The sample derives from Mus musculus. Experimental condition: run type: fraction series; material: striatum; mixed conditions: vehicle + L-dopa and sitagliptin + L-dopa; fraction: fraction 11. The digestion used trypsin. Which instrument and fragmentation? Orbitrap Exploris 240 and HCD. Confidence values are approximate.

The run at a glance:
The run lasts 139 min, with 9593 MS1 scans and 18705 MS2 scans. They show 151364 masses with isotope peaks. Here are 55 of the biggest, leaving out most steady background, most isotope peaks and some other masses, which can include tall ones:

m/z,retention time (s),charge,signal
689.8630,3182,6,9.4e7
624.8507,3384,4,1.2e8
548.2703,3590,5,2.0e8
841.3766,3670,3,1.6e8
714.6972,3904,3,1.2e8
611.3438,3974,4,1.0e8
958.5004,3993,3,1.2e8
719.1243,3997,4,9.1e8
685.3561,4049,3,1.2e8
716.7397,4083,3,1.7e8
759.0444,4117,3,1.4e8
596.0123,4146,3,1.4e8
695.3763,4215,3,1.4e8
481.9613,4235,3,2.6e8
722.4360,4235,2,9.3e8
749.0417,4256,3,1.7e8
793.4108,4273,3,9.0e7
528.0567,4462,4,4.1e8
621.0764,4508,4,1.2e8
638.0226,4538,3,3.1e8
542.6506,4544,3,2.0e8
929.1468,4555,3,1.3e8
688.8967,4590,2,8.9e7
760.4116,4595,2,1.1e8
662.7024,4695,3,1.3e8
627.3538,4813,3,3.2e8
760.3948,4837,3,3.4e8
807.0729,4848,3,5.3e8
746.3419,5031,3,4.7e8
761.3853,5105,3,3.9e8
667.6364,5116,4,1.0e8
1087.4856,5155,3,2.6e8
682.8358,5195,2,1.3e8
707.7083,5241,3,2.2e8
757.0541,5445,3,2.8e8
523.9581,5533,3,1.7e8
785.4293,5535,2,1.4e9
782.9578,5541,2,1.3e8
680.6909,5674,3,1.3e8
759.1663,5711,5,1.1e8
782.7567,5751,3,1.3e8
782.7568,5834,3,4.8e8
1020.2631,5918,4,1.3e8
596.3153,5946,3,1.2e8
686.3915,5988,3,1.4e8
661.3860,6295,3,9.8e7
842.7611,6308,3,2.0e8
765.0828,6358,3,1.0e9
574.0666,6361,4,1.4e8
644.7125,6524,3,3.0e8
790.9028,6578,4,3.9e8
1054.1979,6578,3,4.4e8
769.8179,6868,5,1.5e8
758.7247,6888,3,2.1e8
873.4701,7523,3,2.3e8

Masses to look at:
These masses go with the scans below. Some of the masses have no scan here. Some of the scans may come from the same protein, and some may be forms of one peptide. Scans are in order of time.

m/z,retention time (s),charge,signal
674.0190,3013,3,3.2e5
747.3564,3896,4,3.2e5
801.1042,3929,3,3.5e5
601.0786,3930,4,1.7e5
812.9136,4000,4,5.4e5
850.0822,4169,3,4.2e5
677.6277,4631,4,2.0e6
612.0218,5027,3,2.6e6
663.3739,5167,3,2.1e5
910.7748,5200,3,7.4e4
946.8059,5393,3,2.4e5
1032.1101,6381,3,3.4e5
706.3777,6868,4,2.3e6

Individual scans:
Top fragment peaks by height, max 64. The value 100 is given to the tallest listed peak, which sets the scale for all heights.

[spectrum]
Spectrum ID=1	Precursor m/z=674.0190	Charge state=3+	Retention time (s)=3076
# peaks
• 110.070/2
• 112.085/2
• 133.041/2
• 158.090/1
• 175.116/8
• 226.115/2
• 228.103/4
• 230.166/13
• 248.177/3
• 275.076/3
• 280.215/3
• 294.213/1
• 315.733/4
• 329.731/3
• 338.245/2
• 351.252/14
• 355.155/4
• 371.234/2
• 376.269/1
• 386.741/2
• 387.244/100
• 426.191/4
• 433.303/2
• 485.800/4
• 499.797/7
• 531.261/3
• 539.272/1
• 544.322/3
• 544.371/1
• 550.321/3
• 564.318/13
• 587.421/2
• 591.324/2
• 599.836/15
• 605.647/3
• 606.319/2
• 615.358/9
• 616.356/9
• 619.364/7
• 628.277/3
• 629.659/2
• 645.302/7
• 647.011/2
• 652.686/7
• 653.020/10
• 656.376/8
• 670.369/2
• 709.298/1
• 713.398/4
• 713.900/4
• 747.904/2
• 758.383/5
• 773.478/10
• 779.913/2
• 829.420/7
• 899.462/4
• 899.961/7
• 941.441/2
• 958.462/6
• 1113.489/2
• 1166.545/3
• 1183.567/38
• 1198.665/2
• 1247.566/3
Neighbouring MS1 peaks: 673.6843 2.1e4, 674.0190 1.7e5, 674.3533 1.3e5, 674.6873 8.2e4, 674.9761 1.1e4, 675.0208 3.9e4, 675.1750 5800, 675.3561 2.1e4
Likeliest peptide: (+229.16)-K(+229.16)ADPQEAINC(+57.02)LM(+15.99)R (99%)
Source protein: Alpha-soluble NSF attachment protein (Napa, Q9DB05)
Annotation: 387.244 b3++, 1183.567 y10-CH4SO, 599.836 b7++, 564.318 b6++, 230.166 cleaved tag, 773.478 b3, 653.020 precursor-CH4SO+++ isotope, 175.116 y1, 656.376 b8++, 645.302 y5-CH4SO, 499.797 b5++, 829.420 y7-CH4SO, 652.686 precursor-CH4SO+++, 958.462 y8-CH4SO, 758.383 y6-CH4SO, 713.900 b9++ isotope, 713.398 b9++, 355.155 y5++, 426.191 int PQEA, 329.731 b2++, 531.261 y4-CH4SO, 275.076 int NC(+57.02), 1247.566 y10, 1198.665 b7, 133.041 imm C(cam), 226.115 int PQ, 112.085 imm R-NH3, 587.421 b1, 371.234 y3-CH4SO, 591.324 b7-NH3++, 294.213 b1++, 709.298 y5, 158.090 y1-NH3, 539.272 int PQEAI

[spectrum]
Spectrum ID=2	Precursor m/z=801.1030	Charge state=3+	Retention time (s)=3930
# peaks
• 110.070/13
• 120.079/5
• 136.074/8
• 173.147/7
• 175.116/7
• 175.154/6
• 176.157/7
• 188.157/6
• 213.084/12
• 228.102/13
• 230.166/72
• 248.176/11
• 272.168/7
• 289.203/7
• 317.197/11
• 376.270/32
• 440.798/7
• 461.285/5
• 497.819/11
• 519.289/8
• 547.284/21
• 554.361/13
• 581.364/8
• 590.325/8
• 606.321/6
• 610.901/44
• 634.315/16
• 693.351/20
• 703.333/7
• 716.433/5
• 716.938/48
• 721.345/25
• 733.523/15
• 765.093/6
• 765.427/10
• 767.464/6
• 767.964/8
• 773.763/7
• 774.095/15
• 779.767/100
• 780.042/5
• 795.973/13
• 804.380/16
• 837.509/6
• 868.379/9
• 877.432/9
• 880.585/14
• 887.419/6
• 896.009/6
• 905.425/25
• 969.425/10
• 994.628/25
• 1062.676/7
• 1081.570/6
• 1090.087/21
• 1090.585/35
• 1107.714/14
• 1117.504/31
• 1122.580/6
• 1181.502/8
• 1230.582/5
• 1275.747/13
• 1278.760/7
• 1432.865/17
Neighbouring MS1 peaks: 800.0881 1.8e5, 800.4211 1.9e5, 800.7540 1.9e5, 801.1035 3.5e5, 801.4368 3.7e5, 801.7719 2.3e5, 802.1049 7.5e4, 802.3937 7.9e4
Likeliest peptide: (+229.16)-STESSM(+15.99)TPDLLNFK(+229.16)K(+229.16) (99%)
Source protein: Myosin phosphatase Rho-interacting protein (Mprip, P97434)
Annotation: 779.767 precursor-CH4SO+++, 230.166 cleaved tag, 716.938 y8++, 610.901 y6++, 376.270 y1, 1117.504 b9-CH4SO, 721.345 b5, 994.628 y4, 905.425 b7-CH4SO, 547.284 b3, 693.351 a5, 1432.865 y8, 634.315 b4, 804.380 b6-CH4SO, 733.523 y2, 880.585 y3, 1107.714 y5, 554.361 y5++, 317.197 b1, 497.819 y4++, 969.425 b7, 868.379 b6, 519.289 a3, 767.964 y9++ isotope, 1181.502 b9, 703.333 b5-H2O, 289.203 a1, 440.798 y3++, 606.321 a4, 767.464 y9++, 1230.582 b10-CH4SO, 120.079 imm F

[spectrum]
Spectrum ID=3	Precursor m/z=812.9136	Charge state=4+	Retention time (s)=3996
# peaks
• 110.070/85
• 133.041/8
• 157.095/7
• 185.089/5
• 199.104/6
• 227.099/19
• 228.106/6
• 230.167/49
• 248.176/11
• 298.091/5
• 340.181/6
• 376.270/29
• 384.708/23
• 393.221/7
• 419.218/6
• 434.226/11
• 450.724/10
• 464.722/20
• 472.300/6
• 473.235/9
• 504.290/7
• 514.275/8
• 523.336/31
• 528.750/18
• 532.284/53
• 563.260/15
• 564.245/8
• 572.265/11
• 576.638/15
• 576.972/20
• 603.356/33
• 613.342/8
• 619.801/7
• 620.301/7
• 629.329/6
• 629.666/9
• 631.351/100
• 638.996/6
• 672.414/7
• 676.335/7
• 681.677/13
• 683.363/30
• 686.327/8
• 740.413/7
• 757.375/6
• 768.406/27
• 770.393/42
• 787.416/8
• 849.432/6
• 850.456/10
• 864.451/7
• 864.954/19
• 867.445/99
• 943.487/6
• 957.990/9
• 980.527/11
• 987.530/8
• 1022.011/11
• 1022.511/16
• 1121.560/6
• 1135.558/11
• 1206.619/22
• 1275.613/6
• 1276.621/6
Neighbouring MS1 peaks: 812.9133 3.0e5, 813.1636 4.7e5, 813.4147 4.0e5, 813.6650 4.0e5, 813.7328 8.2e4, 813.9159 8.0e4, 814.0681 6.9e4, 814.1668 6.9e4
Likeliest peptide: (+229.16)-GASSVHC(+57.02)QSLNK(+229.16)WEPELPSC(+57.02)FK(+229.16) (99%)
Source protein: Complement component receptor 1-like protein (Cr1l, Q64735)
Annotation: 631.351 b5, 867.445 y5, 110.070 imm H, 532.284 b4, 230.167 cleaved tag, 770.393 y4, 603.356 a5, 523.336 y2, 683.363 y3, 376.270 y1, 768.406 b6, 384.708 b6++, 1206.619 y8, 464.722 b7++, 576.972 b12+++ isotope, 227.099 int EP, 528.750 b8++, 1022.511 b14++ isotope, 563.260 b9-H2O++, 576.638 b12+++, 681.677 b14+++, 572.265 b9++, 1022.011 b14++, 980.527 y6, 434.226 y5++, 787.416 int NK(+229.16)WE, 613.342 b5-H2O, 133.041 imm C(cam), 514.275 b4-H2O, 620.301 b10-H2O++ isotope, 504.290 a4, 864.451 b12++, 740.413 a6, 619.801 b10-H2O++, 157.095 int PS-CO, 672.414 int SLNK(+229.16), 199.104 int EP-CO, 340.181 int PEL, 472.300 int NK(+229.16), 849.432 y5-H2O, 185.089 int PS, 298.091 int HC(+57.02)

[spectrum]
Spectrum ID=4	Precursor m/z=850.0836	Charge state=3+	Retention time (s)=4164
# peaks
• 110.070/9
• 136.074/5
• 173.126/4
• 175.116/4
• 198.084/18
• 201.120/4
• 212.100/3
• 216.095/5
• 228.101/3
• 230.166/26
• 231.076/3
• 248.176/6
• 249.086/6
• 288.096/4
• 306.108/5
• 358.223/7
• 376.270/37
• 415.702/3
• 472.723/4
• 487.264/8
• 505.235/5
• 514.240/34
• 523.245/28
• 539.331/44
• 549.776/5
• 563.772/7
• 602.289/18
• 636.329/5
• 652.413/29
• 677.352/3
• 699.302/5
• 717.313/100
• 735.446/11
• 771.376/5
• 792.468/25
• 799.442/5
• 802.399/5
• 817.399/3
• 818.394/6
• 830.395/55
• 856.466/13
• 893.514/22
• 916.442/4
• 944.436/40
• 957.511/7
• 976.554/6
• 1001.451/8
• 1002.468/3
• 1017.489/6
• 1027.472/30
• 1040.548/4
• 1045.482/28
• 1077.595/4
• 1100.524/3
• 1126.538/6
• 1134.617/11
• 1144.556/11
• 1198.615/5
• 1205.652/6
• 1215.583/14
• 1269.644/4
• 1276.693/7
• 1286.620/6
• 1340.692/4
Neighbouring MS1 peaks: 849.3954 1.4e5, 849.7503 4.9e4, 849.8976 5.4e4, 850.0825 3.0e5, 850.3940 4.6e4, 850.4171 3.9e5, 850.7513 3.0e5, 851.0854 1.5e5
Likeliest peptide: (+229.16)-GAEDDLNTVAAGTM(+15.99)TGM(+15.99)LYK(+229.16) (99%)
Source protein: Mitochondrial import inner membrane translocase subunit Tim23 (Timm23, Q9WTQ8)
Annotation: 717.313 b5, 830.395 b6, 539.331 y2, 944.436 b7, 376.270 y1, 1027.472 b8-H2O, 652.413 y3, 1045.482 b8, 230.166 cleaved tag, 792.468 y5-CH4SO, 893.514 y6-CH4SO, 198.084 int NT-H2O, 602.289 b4, 1215.583 b10, 856.466 y5, 735.446 y4-CH4SO, 1144.556 b9, 487.264 b3, 957.511 y6, 358.223 b2, 1126.538 b9-H2O, 1286.620 b11, 249.086 int TM(+15.99), 1017.489 a8, 799.442 y4, 136.074 imm Y, 1198.615 y9-CH4SO, 216.095 int NT, 802.399 a6, 699.302 b5-H2O, 306.108 int GTM(+15.99), 1040.548 y7-CH4SO, 1269.644 y10-CH4SO, 201.120 int TV, 1340.692 y11-CH4SO, 288.096 int GTM(+15.99)-H2O, 916.442 a7, 173.126 int TV-CO, 231.076 int TM(+15.99)-H2O

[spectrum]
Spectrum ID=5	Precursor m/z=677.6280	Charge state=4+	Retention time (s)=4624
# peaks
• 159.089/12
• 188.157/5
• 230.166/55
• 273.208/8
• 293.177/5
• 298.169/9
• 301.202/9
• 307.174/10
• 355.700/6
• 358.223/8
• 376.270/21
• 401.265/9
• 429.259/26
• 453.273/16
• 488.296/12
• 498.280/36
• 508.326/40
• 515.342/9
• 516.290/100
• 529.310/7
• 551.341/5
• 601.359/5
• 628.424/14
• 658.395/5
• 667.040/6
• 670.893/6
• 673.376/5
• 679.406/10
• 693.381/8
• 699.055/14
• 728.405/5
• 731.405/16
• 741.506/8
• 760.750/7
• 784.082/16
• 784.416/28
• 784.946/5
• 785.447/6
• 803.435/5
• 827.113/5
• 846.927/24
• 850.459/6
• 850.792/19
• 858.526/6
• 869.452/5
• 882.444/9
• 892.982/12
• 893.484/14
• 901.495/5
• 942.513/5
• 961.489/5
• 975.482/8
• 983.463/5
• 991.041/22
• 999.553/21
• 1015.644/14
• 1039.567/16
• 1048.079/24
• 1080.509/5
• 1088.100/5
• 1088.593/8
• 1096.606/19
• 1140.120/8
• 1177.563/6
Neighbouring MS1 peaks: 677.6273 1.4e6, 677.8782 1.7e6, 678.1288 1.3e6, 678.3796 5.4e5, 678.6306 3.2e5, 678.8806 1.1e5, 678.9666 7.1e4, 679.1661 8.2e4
Likeliest peptide: (+229.16)-AGASPPPVSELDRADAWLLRK(+229.16) (99%)
Source protein: Transmembrane protein 160 (Tmem160, Q9D938)
Annotation: 516.290 b4, 230.166 cleaved tag, 508.326 y6++, 498.280 b4-H2O, 429.259 b3, 846.927 b15++, 1048.079 y16++, 991.041 y15-NH3++, 376.270 y1, 999.553 y15++, 1096.606 y17++, 1039.567 y16-NH3++, 453.273 y9+++, 731.405 y17+++, 628.424 y3-NH3, 893.484 y13-NH3++ isotope, 1015.644 y6, 699.055 y16+++, 892.982 y13-NH3++, 159.089 imm W, 488.296 a4, 679.406 y9++, 301.202 b1, 515.342 y2-NH3, 882.444 b16++, 401.265 a3, 273.208 a1, 741.506 y4-NH3, 358.223 b2, 1140.120 y18++, 975.482 b17++, 1088.593 y17-NH3++ isotope, 529.310 y11+++, 670.893 y9-NH3++, 785.447 y11-NH3++ isotope, 784.946 y11-NH3++, 901.495 y13++, 601.359 y8++, 728.405 y10-NH3++, 673.376 precursor-NH3++++, 942.513 y14-NH3++, 1088.100 y17-NH3++

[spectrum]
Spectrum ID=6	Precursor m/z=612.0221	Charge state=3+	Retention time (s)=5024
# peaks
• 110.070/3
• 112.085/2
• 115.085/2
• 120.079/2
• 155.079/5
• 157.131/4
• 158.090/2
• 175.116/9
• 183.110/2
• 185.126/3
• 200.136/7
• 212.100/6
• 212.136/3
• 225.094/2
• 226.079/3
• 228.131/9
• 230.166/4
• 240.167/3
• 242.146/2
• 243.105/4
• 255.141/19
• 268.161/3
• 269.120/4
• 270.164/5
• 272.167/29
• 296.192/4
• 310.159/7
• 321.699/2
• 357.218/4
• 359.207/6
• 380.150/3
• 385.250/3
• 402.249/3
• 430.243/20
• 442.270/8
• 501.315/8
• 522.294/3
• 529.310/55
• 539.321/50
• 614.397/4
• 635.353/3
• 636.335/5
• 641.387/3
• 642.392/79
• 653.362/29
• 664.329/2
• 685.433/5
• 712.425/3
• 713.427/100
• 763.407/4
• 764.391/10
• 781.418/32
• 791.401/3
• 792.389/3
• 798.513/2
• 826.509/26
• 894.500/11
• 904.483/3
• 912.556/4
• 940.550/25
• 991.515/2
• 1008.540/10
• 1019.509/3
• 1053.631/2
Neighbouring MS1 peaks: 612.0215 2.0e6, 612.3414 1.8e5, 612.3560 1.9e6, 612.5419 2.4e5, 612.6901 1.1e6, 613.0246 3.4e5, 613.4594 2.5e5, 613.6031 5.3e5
Likeliest peptide: (+229.16)-EAVLALNIQNPGIPR (99%)
Source protein: Semaphorin-4A (Sema4a, Q62178)
Annotation: 713.427 b5, 642.392 b4, 529.310 b3, 539.321 y5, 781.418 y7, 272.167 y2, 653.362 y6, 826.509 b6, 940.550 b7, 430.243 b2, 255.141 y2-NH3, 894.500 y8, 1008.540 y9, 764.391 y7-NH3, 228.131 int LN, 175.116 y1, 442.270 y4, 501.315 a3, 200.136 int LN-CO, 359.207 b1, 212.100 int NP, 155.079 int PG, 270.164 y5++, 685.433 a5, 636.335 y6-NH3, 230.166 cleaved tag, 912.556 a7, 243.105 int QN, 157.131 int LA-CO, 269.120 int NPG, 614.397 a4, 385.250 y3, 185.126 int LA, 522.294 y5-NH3, 402.249 a2, 268.161 int PGI, 242.146 int IQ, 991.515 y9-NH3, 798.513 a6, 1053.631 b8, 158.090 y1-NH3, 112.085 imm R-NH3

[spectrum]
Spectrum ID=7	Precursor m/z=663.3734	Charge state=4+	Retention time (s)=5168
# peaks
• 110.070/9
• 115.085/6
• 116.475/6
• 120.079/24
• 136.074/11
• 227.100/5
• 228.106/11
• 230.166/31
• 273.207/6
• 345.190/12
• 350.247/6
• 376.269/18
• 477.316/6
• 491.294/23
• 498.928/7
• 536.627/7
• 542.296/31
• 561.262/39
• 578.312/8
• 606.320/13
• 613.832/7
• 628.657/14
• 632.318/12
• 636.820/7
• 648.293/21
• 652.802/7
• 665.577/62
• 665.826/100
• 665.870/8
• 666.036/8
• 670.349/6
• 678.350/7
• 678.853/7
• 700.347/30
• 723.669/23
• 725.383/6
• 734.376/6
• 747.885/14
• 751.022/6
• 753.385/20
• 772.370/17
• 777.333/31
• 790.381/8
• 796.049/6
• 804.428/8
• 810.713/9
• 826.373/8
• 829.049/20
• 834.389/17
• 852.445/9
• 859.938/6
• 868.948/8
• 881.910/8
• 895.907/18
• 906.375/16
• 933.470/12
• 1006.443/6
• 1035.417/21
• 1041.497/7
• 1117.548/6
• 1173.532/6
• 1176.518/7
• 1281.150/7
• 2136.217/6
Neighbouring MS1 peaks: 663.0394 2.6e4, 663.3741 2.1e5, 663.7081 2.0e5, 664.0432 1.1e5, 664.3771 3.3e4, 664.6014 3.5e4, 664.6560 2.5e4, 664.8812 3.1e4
Likeliest peptide: (+229.16)-DNFNNSLRVDTTK(+229.16)LTPK(+229.16) (25%)
Source protein: Chloride channel accessory 4B (Clca4b, Q3UW98), if the peptide is right
Annotation: 230.166 cleaved tag, 120.079 imm F, 753.385 b11++, 376.269 y1, 834.389 b5, 606.320 b3, 345.190 b1, 578.312 a3, 636.820 b9-NH3++

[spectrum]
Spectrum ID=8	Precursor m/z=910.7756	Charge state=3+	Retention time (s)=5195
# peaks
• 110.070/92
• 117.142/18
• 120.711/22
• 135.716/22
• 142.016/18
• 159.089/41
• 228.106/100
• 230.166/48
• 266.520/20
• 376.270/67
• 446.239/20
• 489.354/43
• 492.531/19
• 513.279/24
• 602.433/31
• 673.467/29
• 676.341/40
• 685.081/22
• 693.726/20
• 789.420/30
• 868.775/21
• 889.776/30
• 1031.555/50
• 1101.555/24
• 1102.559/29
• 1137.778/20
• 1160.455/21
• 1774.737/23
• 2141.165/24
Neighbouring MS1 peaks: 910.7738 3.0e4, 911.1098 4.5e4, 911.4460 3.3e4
Likeliest peptide: (+229.16)-GPEYLTQM(+15.99)WHFM(+15.99)C(+57.02)DALIK(+229.16) (90%)
Source protein: Importin-5 (Ipo5, Q8BKC5)
Annotation: 110.070 imm H, 376.270 y1, 1031.555 y7-CH4SO, 230.166 cleaved tag, 489.354 y2, 159.089 imm W, 676.341 b4, 602.433 y3, 789.420 b5, 1102.559 b8-CH4SO isotope, 673.467 y4, 513.279 b3, 1101.555 b8-CH4SO

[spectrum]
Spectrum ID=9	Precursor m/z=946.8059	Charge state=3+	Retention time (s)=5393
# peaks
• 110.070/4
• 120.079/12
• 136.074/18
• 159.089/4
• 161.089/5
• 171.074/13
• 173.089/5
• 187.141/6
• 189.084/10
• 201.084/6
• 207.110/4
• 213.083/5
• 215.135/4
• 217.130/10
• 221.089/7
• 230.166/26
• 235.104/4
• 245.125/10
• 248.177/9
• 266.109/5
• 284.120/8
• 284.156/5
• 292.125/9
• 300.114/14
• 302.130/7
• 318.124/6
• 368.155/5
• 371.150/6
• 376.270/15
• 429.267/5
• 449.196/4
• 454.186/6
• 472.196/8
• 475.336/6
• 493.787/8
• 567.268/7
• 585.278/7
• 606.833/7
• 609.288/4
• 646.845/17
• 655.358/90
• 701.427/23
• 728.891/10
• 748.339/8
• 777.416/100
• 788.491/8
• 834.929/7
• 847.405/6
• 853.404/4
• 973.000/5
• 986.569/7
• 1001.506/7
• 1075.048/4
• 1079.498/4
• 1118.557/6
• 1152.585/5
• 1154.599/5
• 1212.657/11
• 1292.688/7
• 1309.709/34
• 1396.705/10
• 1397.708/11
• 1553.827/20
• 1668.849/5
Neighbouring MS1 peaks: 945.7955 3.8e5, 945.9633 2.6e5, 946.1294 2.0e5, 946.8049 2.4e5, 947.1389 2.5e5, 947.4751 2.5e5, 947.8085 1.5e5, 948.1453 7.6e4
Likeliest peptide: STEATLSFGYLDPFPPEERPEVK(+229.16) (99%)
Source protein: Contactin-1 (Cntn1, P12960)
Annotation: 777.416 y11++, 655.358 y9++, 1309.709 y9, 230.166 cleaved tag, 701.427 y4, 1553.827 y11, 136.074 imm Y, 646.845 y9-NH3++, 376.270 y1, 300.114 b3-H2O, 171.074 b2-H2O, 120.079 imm F, 1212.657 y8, 189.084 b2, 245.125 int PF, 728.891 y10++, 217.130 int PF-CO, 292.125 int SFG, 493.787 y6++, 472.196 b5-H2O, 284.120 int TEA-H2O, 606.833 y8++, 1001.506 y15++, 302.130 int TEA, 1292.688 y9-NH3, 585.278 b6-H2O, 221.089 int GY, 834.929 y12++, 986.569 y6, 201.084 int EA, 318.124 b3, 187.141 int TL-CO, 1118.557 y17++, 475.336 y2, 371.150 b4-H2O, 368.155 int FGY, 1668.849 y12, 213.083 int DP, 973.000 y14++, 161.089 a2, 429.267 y5++, 173.089 int AT, 235.104 int SF, 215.135 int TL, 609.288 int PPEER, 449.196 int GYLD, 1075.048 y16++, 207.110 int SF-CO

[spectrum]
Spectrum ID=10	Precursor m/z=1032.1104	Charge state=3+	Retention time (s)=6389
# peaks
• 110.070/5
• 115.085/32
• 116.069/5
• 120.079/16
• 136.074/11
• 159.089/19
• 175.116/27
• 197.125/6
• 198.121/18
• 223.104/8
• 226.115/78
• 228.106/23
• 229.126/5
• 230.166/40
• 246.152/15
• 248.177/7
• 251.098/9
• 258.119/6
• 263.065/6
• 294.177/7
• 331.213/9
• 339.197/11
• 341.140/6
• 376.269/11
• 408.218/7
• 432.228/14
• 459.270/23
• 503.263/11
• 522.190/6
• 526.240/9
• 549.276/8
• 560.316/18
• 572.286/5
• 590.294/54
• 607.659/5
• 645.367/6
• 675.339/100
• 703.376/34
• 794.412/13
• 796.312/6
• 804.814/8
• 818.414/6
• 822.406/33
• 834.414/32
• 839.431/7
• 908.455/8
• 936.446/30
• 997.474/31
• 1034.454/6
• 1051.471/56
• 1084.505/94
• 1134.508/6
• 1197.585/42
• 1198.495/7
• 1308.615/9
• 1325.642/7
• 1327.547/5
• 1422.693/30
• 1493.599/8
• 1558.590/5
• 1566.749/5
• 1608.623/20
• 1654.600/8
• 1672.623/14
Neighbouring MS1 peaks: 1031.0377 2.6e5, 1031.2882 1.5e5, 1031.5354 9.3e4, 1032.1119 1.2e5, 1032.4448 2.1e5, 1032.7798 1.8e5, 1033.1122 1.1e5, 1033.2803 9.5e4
Likeliest peptide: (+229.16)-TQTDFNDM(+15.99)EDDDPQISYMISAWAR (99%)
Source protein: Importin-5 (Ipo5, Q8BKC5)
Annotation: 675.339 b4, 1084.505 y9, 226.115 int PQ, 1051.471 b7, 590.294 y5, 1197.585 y10, 230.166 cleaved tag, 703.376 y6, 822.406 b5, 834.414 y7, 997.474 y8, 936.446 b6, 1422.693 y12, 175.116 y1, 459.270 b2, 1608.623 b12-CH4SO, 159.089 imm W, 198.121 int PQ-CO, 560.316 b3, 120.079 imm F, 246.152 y2, 432.228 y3, 1672.623 b12, 794.412 a5, 503.263 y4, 339.197 int PQI, 136.074 imm Y, 1308.615 y11-NH3, 251.098 int SY, 331.213 b1, 1654.600 b12-H2O, 223.104 int SY-CO, 1493.599 b11-CH4SO, 908.455 a6, 1325.642 y11, 1198.495 b8, 341.140 int DPQ, 263.065 int DM(+15.99), 1134.508 b8-CH4SO, 258.119 int AW, 1034.454 b7-NH3, 229.126 y2-NH3, 572.286 y5-H2O, 1327.547 b9

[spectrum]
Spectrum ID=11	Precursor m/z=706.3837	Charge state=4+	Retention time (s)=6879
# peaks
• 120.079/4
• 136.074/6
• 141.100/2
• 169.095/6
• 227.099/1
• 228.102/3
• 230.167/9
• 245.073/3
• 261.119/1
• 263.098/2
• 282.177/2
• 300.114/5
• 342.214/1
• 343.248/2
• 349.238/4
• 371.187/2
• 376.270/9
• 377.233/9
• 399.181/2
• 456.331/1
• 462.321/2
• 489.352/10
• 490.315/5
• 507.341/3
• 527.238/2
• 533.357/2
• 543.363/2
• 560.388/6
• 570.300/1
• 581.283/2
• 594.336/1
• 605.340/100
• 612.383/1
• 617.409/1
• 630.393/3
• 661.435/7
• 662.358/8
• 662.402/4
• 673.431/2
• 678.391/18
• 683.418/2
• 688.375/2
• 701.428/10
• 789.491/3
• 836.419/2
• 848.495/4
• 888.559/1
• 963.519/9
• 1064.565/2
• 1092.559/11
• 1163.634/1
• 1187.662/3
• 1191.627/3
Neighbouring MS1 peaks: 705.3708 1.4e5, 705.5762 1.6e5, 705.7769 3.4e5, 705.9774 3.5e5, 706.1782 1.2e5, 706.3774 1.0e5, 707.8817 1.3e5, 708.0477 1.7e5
Likeliest peptide: (+229.16)-LLSSAFDEVYPALPSDVQTAIK(+229.16) (99%)
Source protein: Importin-5 (Ipo5, Q8BKC5)
Annotation: 1092.559 b8, 701.428 b5, 489.352 y2, 230.167 cleaved tag, 963.519 b7, 376.270 y1, 661.435 y4, 560.388 y3, 136.074 imm Y, 300.114 int PSD, 120.079 imm F, 848.495 b6, 630.393 b4, 1191.627 b9, 789.491 y5, 1187.662 y9, 543.363 b3, 282.177 int PAL, 399.181 int PSDV, 1064.565 a8, 527.238 int PSDVQ, 581.283 int PALPSD, 343.248 b1, 683.418 b5-H2O, 673.431 a5, 456.331 b2, 612.383 b4-H2O, 888.559 y6, 1163.634 a9, 594.336 y9++

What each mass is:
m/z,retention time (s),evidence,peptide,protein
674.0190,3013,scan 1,(+229.16)-K(+229.16)ADPQEAINC(+57.02)LM(+15.99)R,Napa
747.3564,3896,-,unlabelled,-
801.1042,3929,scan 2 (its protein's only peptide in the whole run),(+229.16)-STESSM(+15.99)TPDLLNFK(+229.16)K(+229.16),Mprip (rests on one peptide)
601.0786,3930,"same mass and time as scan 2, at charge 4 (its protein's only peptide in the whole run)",(+229.16)-STESSM(+15.99)TPDLLNFK(+229.16)K(+229.16),Mprip (rests on one peptide)
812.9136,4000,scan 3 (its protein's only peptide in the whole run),(+229.16)-GASSVHC(+57.02)QSLNK(+229.16)WEPELPSC(+57.02)FK(+229.16),Cr1l (rests on one peptide)
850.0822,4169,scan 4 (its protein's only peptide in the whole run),(+229.16)-GAEDDLNTVAAGTM(+15.99)TGM(+15.99)LYK(+229.16),Timm23 (rests on one peptide)
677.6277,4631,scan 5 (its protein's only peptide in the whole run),(+229.16)-AGASPPPVSELDRADAWLLRK(+229.16),Tmem160 (rests on one peptide)
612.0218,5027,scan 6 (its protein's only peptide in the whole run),(+229.16)-EAVLALNIQNPGIPR,Sema4a (rests on one peptide)
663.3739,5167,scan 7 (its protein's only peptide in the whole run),(+229.16)-DNFNNSLRVDTTK(+229.16)LTPK(+229.16) (only a guess),"Clca4b, if the peptide is right (rests on one peptide)"
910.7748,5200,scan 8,(+229.16)-GPEYLTQM(+15.99)WHFM(+15.99)C(+57.02)DALIK(+229.16),Ipo5
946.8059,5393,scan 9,STEATLSFGYLDPFPPEERPEVK(+229.16),Cntn1
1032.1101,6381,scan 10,(+229.16)-TQTDFNDM(+15.99)EDDDPQISYMISAWAR,Ipo5
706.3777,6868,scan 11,(+229.16)-LLSSAFDEVYPALPSDVQTAIK(+229.16),Ipo5

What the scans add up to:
- Scans 8, 10 and 11: 3 peptides of Importin-5 (Ipo5, Q8BKC5). These scans cover residues 69-90, 587-610 and 738-755 of its 1097 residues.